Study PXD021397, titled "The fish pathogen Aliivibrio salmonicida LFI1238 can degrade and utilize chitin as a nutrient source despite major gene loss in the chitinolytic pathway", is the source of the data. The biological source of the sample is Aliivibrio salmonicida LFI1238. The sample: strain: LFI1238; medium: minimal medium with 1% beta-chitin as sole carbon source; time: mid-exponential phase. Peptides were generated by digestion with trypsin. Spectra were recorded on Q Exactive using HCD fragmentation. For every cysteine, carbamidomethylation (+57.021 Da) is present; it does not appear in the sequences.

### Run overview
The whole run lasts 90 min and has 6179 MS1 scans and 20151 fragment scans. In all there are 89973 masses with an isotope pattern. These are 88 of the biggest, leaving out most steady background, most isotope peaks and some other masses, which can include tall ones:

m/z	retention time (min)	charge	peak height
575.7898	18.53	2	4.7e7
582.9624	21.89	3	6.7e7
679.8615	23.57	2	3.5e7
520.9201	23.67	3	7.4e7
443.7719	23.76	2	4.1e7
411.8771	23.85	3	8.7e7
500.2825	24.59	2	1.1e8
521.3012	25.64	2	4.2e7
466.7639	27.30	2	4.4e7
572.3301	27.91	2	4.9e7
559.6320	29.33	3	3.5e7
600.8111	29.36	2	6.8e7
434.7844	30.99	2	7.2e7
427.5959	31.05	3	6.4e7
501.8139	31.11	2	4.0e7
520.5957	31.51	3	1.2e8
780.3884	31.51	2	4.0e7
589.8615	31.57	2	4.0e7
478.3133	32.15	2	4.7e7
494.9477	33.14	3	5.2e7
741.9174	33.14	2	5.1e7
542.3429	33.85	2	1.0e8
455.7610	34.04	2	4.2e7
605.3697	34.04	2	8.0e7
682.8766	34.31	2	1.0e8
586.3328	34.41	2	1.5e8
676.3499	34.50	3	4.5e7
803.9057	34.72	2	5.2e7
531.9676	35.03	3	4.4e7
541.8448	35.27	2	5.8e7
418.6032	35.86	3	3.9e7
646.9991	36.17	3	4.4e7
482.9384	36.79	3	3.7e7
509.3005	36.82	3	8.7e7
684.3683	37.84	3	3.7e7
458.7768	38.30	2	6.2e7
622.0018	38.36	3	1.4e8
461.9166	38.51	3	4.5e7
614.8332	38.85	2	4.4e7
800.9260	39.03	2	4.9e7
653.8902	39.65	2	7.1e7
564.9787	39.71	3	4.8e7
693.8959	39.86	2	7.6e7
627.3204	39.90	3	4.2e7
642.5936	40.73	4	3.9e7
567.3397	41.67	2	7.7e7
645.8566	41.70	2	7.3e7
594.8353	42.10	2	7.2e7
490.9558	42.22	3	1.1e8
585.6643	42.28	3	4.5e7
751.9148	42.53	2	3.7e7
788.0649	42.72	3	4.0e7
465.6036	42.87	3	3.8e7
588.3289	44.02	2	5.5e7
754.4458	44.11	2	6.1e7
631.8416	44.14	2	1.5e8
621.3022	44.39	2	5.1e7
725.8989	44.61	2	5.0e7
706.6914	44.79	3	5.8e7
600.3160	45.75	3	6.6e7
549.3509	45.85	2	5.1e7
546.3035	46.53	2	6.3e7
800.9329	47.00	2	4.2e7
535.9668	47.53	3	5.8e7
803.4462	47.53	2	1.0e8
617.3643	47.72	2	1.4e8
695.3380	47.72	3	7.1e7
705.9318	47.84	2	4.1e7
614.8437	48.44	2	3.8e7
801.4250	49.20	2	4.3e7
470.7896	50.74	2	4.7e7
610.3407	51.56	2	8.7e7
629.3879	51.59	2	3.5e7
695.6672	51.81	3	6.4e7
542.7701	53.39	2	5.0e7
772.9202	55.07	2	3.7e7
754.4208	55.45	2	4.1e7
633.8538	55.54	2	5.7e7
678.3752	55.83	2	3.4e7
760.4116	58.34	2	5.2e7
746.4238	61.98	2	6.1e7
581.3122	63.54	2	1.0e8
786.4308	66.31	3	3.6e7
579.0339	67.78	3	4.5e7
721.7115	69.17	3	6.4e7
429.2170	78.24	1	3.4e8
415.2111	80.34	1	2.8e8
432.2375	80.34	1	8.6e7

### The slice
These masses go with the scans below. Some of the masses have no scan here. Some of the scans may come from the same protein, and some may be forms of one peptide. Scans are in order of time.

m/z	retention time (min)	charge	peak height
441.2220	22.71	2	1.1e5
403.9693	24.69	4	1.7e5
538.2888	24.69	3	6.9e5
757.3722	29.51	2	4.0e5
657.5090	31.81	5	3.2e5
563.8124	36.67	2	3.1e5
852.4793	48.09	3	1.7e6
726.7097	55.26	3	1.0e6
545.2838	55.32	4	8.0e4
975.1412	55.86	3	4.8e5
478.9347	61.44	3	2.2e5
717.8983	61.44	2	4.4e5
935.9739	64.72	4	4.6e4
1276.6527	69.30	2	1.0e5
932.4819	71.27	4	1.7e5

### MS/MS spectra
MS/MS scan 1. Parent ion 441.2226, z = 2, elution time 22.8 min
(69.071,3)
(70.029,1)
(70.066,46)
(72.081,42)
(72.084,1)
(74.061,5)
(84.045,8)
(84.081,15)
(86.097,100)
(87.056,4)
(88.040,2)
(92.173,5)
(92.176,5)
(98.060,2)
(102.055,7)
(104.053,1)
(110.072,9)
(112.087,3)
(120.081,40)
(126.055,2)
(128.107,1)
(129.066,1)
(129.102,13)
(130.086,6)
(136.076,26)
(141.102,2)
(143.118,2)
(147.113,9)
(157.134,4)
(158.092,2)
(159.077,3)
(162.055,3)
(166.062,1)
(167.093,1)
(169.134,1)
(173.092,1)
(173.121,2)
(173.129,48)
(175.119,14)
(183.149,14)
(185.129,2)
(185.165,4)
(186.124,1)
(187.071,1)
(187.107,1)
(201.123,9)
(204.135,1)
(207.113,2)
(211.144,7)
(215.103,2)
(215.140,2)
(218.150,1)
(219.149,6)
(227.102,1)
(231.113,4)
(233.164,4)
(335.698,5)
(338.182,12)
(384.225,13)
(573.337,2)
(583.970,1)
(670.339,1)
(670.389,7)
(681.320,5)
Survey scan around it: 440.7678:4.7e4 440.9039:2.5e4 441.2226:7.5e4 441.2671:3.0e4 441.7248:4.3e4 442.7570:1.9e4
Marked peaks:
175.119 y1 +R
338.182 y2 +Y
681.320 y5 +DLD
201.123 b2 +SI
158.092 y1-NH3
173.129 a2
86.097 Imm-L/I
88.040 Imm-D
112.087 Imm-R-NH3
136.076 Imm-Y
Potential peptides:
  SIDLDYR (prob. 70%)
From: Macrodomain Ter protein (matP, B6ELS5), if the peptide is right

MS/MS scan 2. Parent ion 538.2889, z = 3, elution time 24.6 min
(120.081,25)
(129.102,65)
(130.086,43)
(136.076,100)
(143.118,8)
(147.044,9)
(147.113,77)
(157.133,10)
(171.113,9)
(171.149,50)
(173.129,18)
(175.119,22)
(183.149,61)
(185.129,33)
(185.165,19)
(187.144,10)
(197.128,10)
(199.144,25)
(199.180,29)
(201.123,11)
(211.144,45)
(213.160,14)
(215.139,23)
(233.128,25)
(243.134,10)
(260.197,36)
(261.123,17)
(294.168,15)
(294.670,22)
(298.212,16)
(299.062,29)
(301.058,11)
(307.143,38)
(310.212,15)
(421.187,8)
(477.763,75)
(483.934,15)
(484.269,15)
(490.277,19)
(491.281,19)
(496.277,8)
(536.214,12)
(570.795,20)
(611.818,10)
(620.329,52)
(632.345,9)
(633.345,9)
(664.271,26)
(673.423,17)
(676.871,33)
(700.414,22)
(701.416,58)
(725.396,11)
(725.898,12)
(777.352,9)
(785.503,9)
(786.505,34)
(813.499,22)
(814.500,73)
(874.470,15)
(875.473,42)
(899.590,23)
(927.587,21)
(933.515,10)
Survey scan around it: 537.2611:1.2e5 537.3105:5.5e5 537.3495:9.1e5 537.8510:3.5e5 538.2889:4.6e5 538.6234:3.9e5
Marked peaks:
147.113 y1 +K
620.329 y6
676.871 y12²⁺
725.396 y13²⁺ +P
483.934 y13³⁺
261.123 b2 +YP
129.102 y1-H2O
130.086 y1-NH3
611.818 y11-NH3²⁺
233.128 a2
136.076 Imm-Y
484.269 y13³⁺ M+1
725.898 y13²⁺ M+1
Potential peptides:
  YPIYTIKNGIDTSK (prob. 85%)
From: Glycosyl transferase (VSAL_II0297, B6EQS3)

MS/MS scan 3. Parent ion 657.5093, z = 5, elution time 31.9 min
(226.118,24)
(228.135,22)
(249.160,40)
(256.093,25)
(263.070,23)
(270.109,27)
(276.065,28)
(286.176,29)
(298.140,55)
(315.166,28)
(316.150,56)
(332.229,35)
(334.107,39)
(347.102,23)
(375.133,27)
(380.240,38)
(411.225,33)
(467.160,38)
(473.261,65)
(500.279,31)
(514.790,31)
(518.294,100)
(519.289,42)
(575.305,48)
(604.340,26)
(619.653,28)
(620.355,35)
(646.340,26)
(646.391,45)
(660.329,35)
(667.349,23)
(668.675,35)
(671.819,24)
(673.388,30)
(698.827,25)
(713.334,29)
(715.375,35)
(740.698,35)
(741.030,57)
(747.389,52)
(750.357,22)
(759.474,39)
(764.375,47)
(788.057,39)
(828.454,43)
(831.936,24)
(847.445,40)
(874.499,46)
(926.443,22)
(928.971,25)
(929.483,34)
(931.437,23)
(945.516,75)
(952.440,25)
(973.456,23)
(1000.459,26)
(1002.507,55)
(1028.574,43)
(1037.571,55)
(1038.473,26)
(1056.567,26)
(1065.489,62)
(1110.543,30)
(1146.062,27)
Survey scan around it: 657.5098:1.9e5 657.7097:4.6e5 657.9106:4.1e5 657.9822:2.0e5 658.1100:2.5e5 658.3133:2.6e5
Marked peaks: no assignments
Potential peptides: no peptide assigned

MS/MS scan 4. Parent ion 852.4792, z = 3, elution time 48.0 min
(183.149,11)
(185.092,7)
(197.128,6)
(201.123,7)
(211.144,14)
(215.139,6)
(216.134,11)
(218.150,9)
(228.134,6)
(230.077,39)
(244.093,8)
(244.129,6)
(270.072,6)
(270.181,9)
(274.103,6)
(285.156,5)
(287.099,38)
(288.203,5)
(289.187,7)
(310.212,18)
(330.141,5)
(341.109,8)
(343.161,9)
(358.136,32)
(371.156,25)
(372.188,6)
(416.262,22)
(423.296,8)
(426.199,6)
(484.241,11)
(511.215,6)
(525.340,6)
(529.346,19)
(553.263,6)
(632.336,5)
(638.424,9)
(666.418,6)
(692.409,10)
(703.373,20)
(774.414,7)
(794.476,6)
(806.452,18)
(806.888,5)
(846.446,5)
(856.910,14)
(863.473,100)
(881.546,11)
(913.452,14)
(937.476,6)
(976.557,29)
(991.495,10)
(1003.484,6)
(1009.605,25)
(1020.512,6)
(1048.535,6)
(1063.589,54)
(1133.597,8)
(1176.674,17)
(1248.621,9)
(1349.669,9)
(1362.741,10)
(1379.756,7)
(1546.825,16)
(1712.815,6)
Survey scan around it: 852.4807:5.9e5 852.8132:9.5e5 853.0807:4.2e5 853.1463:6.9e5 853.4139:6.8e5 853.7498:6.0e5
Marked peaks:
288.203 y2 +LR
416.262 y4 +GA
529.346 y5 +L
692.409 y6 +Y
806.452 y7 +N
863.473 y8 +G
976.557 y9 +I
1063.589 y10 +S
1176.674 y11 +L
1362.741 y13 +GE
1546.825 y15 +PS
216.134 b2 +SK
525.340 b5 +PIV
638.424 b6 +L
881.546 b9 +SGV
1009.605 b10 +Q
1379.756 b14
846.446 y8-NH3
183.149 int. PI-CO
185.092 int. PS
201.123 int. LS
211.144 int. PI
228.134 int. VQ
244.129 int. SGV
274.103 int. SGE
285.156 int. GVQ
310.212 int. PIV
371.156 int. PSGE
372.188 int. SGVQ
423.296 int. PIVL
484.241 int. PSGEL
Potential peptides:
  SKPIVLSGVQPSGELSIGNYLGALR (prob. 99%)
From: Tryptophan--tRNA ligase (trpS, B6EM49)

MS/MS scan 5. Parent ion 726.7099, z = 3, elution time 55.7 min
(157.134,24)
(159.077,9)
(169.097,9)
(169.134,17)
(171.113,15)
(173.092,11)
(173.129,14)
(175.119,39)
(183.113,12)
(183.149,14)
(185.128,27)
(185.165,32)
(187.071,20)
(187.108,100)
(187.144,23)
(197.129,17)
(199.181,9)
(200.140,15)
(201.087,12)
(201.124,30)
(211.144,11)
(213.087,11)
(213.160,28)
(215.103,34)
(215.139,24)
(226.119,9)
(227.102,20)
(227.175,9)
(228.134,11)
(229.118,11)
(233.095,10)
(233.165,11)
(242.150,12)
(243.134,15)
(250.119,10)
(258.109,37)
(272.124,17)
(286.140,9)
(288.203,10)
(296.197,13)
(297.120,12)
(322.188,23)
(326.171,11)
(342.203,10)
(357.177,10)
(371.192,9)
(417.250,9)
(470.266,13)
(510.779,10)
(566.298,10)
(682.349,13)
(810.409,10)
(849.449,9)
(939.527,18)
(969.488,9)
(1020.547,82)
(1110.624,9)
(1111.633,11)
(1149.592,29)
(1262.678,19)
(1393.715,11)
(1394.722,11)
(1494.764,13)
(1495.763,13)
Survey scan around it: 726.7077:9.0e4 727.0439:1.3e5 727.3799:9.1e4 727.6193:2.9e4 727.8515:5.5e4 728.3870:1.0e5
Marked peaks:
175.119 y1 +R
682.349 y5
810.409 y6 +Q
1020.547 y8 +PI
510.779 y8²⁺
1149.592 y9 +E
1262.678 y10 +L
1393.715 y11 +M
1494.764 y12 +T
215.103 b2 +DV
272.124 b3 +G
566.298 y9-H2O²⁺
187.108 a2
258.109 int. GEA
286.140 int. VGE
357.177 int. VGEA
371.192 int. GEAI
1394.722 y11 M+1
1495.763 y12 M+1
Potential peptides:
  DVGEAIVTMLEPIQSEYKR (prob. 99%)
From: Tryptophan--tRNA ligase (trpS, B6EM49)

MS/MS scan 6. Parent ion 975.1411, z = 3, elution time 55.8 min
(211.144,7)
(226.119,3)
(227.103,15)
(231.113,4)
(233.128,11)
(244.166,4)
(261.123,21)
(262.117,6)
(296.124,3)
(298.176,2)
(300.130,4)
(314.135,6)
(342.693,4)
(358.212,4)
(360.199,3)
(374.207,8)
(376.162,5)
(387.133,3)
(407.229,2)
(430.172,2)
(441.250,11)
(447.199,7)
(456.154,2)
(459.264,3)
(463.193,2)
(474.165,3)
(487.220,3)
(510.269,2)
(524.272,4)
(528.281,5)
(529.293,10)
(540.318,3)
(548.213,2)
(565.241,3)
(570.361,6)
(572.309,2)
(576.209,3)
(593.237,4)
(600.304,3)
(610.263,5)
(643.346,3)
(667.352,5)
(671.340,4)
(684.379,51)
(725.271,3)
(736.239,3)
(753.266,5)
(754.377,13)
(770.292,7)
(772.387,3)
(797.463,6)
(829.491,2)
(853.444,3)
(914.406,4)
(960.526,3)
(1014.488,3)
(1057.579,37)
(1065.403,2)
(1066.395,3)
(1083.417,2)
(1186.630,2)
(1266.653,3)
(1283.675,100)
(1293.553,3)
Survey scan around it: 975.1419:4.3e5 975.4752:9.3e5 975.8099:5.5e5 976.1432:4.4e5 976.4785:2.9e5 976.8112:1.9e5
Marked peaks:
360.199 y3 +NAR
459.264 y4 +V
684.379 y6 +PQ
342.693 y6²⁺
797.463 y7 +I
960.526 y8 +Y
1057.579 y9 +P
529.293 y9²⁺
1186.630 y10 +E
1283.675 y11 +P
262.117 b2 +FN
376.162 b3 +N
447.199 b4 +A
610.263 b5 +Y
770.292 b6 +C
1083.417 b9 +PES
1293.553 b11 +PL
667.352 y6-NH3
1266.653 y11-NH3
430.172 b4-NH3
593.237 b5-NH3
753.266 b6-NH3
1065.403 b9-H2O
1066.395 b9-NH3
211.144 int. PL
226.119 int. PQ
227.103 int. PE
233.128 int. PY-CO
261.123 int. PY
296.124 int. PES-H2O
298.176 int. SPL
300.130 int. NNA
314.135 int. PES
358.212 int. PLF
374.207 int. PYI
387.133 int. CPE
463.193 int. NNAY
474.165 int. CPES
487.220 int. PEPY
510.269 int. PQVNA
524.272 int. PESPL
600.304 int. PEPYI
671.340 int. PESPLF
Potential peptides:
  FNNAYCPESPLFTVPEPYIPQVNAR (prob. 99%)
From: Tryptophan--tRNA ligase (trpS, B6EM49)

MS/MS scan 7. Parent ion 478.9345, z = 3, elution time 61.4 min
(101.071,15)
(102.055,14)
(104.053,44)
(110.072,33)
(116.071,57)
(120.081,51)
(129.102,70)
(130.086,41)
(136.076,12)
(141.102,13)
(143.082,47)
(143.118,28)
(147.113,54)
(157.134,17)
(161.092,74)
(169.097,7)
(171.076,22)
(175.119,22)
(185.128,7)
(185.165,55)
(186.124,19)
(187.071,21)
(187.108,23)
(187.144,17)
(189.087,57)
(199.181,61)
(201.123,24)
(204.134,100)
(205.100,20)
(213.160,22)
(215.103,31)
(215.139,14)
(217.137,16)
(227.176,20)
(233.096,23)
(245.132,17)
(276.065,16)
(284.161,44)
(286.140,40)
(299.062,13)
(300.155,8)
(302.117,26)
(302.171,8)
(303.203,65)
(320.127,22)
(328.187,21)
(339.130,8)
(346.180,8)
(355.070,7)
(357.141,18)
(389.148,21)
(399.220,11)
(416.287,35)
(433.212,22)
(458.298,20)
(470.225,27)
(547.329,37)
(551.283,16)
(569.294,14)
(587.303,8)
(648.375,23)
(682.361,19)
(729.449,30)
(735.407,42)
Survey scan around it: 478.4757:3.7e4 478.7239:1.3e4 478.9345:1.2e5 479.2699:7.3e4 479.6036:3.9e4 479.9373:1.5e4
Marked peaks:
147.113 y1 +K
204.134 y2 +G
303.203 y3 +V
416.287 y4 +L
547.329 y5 +M
648.375 y6 +T
735.407 y7 +S
189.087 b2 +ST
302.171 b3 +I
587.303 b6 +VDA
129.102 y1-H2O
130.086 y1-NH3
186.124 y2-H2O
187.108 y2-NH3
171.076 b2-H2O
284.161 b3-H2O
569.294 b6-H2O
161.092 a2
286.140 int. VDA
300.155 int. DAL
302.117 int. STM-H2O
320.127 int. STM
328.187 int. IVD
346.180 int. TML
433.212 int. LSTM
104.053 Imm-M
Potential peptides:
  STIVDALSTMLVGK (prob. 99%)
From: Glyceraldehyde-3-phosphate dehydrogenase (gap, B6EN84)

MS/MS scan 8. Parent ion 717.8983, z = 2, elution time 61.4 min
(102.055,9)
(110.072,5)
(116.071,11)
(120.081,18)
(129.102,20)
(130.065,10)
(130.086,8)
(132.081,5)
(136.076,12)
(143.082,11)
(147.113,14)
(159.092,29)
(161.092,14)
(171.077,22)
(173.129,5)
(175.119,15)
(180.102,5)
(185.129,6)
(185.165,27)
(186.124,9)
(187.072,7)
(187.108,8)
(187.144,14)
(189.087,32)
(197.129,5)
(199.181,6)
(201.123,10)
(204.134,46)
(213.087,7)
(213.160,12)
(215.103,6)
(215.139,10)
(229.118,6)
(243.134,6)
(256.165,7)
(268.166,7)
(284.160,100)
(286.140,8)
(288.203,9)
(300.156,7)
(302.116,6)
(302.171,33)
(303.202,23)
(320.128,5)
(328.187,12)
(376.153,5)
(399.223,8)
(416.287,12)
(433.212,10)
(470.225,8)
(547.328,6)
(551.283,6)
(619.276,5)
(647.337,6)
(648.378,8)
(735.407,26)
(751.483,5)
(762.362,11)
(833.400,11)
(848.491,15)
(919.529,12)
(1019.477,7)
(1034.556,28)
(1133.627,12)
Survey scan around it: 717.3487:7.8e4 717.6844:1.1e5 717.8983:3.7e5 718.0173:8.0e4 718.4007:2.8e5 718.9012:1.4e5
The same neutral mass as scan 7, in a different charge state and at about the same time. Recurring here: that scan's b3, y1, y2, y3, y4, y5, y6 and y7.
Marked peaks:
147.113 y1 +K
204.134 y2 +G
303.202 y3 +V
416.287 y4 +L
547.328 y5 +M
648.378 y6 +T
735.407 y7 +S
848.491 y8 +L
919.529 y9 +A
1034.556 y10 +D
1133.627 y11 +V
189.087 b2 +ST
302.171 b3 +I
129.102 y1-H2O
130.086 y1-NH3
186.124 y2-H2O
187.108 y2-NH3
171.077 b2-H2O
284.160 b3-H2O
161.092 a2
173.129 int. LS-CO
185.129 int. AL
185.165 int. IV-CO
187.072 int. DA
187.144 int. TI-CO
197.129 int. TI-H2O
201.123 int. LS
213.160 int. IV
215.103 int. VD
215.139 int. TI
286.140 int. VDA
300.156 int. DAL
302.116 int. STM-H2O
320.128 int. STM
328.187 int. IVD
399.223 int. IVDA
433.212 int. LSTM
Potential peptides:
  STIVDALSTMLVGK (prob. 99%)
From: Glyceraldehyde-3-phosphate dehydrogenase (gap, B6EN84)

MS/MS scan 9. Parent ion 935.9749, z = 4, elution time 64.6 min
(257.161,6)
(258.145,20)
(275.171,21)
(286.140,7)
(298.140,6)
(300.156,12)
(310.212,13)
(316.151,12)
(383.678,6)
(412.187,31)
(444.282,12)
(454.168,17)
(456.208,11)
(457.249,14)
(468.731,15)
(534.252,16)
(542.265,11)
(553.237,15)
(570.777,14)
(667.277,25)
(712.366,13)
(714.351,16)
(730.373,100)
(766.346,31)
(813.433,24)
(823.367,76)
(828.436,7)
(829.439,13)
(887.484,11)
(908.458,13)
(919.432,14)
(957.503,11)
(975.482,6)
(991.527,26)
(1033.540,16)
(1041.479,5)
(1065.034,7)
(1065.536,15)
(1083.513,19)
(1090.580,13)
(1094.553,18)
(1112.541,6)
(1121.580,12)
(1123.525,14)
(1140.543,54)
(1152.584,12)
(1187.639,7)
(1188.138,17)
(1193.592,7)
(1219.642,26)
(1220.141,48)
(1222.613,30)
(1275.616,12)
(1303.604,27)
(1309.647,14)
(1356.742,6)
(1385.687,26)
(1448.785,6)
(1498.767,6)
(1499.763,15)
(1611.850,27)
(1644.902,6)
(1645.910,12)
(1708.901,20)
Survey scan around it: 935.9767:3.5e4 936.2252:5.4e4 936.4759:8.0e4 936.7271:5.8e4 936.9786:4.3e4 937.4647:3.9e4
Marked peaks:
275.171 y2 +QK
534.252 y5 +GSD
730.373 y7 +PV
829.439 y8 +V
957.503 y9 +Q
1094.553 y10 +H
1222.613 y12 +GA
1385.687 y13 +Y
1498.767 y14 +L
1611.850 y15 +L
991.527 y19²⁺
1065.034 y20²⁺ +M(+15.99)
1121.580 y21²⁺ +L
1219.642 y23²⁺ +PV
813.433 y23³⁺
454.168 b4
553.237 b5 +V
667.277 b6 +N
766.346 b7 +V
383.678 b7²⁺
823.367 b8 +G
412.187 b8²⁺
468.731 b9²⁺ +L
1083.513 b10 +F
542.265 b10²⁺
1140.543 b11 +G
570.777 b11²⁺
1303.604 b12 +Y
1065.536 b20²⁺
257.161 y2-H2O
258.145 y2-NH3
712.366 y7-H2O
1187.639 y23-CH4SO²⁺
919.432 b9-NH3
1123.525 b11-NH3
1112.541 a11
1275.616 a12
300.156 int. ADI
310.212 int. PVL
456.208 int. PVGSD
457.249 int. PVLM(+15.99)
1188.138 y23-CH4SO²⁺ M+1
1220.141 y23²⁺ M+1
Potential peptides:
  HSNDVNVGLFGYPVLM(+15.99)AADILLYGAHQVPVGSDQK (prob. 99%)
From: Tryptophan--tRNA ligase (trpS, B6EM49)

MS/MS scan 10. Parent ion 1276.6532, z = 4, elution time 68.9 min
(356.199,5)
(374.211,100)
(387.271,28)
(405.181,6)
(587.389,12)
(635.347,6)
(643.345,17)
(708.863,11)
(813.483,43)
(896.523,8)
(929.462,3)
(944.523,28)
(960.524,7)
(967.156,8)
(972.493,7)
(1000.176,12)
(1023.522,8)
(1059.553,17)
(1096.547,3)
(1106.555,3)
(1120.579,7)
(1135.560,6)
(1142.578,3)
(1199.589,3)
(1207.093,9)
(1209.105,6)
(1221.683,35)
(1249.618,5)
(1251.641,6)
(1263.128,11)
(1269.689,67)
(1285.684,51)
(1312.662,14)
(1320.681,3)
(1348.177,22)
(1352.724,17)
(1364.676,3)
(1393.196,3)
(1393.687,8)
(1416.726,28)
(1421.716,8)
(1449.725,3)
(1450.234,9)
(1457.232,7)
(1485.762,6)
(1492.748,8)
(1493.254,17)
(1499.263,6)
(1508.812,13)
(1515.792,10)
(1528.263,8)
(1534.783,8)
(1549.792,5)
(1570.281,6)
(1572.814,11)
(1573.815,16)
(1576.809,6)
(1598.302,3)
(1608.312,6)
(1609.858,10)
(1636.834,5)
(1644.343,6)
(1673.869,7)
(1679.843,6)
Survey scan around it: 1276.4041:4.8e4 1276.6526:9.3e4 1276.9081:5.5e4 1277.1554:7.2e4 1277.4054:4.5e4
Marked peaks: no assignments
Potential peptides: not identified

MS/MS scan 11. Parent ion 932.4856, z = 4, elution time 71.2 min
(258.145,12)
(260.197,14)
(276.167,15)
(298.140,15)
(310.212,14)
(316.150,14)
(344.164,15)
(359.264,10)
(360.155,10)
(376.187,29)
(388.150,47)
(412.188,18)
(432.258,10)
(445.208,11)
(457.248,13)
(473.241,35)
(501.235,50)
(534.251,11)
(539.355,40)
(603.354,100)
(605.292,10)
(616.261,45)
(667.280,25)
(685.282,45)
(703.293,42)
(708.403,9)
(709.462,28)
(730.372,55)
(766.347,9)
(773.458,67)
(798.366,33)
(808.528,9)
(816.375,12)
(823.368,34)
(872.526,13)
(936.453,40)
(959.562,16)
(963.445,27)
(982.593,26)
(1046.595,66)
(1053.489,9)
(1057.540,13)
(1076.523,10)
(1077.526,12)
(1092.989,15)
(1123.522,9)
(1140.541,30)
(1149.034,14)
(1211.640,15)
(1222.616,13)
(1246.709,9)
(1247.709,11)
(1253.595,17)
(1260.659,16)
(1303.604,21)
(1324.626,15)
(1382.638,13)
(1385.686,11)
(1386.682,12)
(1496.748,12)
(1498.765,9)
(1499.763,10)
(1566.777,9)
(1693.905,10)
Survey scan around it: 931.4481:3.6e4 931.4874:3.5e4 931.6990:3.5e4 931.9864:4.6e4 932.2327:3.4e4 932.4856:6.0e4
Marked peaks:
534.251 y5
730.372 y7 +PV
1222.616 y12
1385.686 y13 +Y
1498.765 y14 +L
1211.640 y23²⁺
667.280 b6
766.347 b7 +V
823.368 b8 +G
412.188 b8²⁺
936.453 b9 +L
1140.541 b11 +FG
1303.604 b12 +Y
258.145 y2-NH3
1077.526 y10-NH3
1123.522 b11-NH3
1382.638 b13-H2O
310.212 int. PVL
1386.682 y13 M+1
1499.763 y14 M+1
Potential peptides:
  HSNDVNVGLFGYPVLMAADILLYGAHQVPVGSDQK as its M+2 isotope (prob. 90%)
From: Tryptophan--tRNA ligase (trpS, B6EM49)

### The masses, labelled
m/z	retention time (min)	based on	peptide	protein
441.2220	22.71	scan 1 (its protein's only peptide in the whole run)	SIDLDYR (uncertain)	matP, if the peptide is right (rests on one peptide)
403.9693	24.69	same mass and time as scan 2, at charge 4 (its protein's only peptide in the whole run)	YPIYTIKNGIDTSK	Glycosyl transferase (B6EQS3) (rests on one peptide)
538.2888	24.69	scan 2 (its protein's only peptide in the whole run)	YPIYTIKNGIDTSK	Glycosyl transferase (B6EQS3) (rests on one peptide)
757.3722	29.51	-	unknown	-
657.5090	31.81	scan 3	unknown	-
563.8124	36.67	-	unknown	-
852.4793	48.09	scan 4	SKPIVLSGVQPSGELSIGNYLGALR	trpS
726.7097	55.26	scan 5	DVGEAIVTMLEPIQSEYKR	trpS
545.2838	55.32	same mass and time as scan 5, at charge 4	DVGEAIVTMLEPIQSEYKR	trpS
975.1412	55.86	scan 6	FNNAYCPESPLFTVPEPYIPQVNAR	trpS
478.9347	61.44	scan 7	STIVDALSTMLVGK	gap
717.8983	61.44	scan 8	STIVDALSTMLVGK	gap
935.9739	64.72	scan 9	HSNDVNVGLFGYPVLM(+15.99)AADILLYGAHQVPVGSDQK	trpS
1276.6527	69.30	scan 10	unknown	-
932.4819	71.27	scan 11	HSNDVNVGLFGYPVLMAADILLYGAHQVPVGSDQK as its M+2 isotope	trpS

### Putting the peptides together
- Scans 4, 5, 6, 9 and 11: 4 peptides of Tryptophan--tRNA ligase (trpS, B6EM49). These scans cover residues 2-26, 117-151, 164-188 and 280-298 of its 338 residues.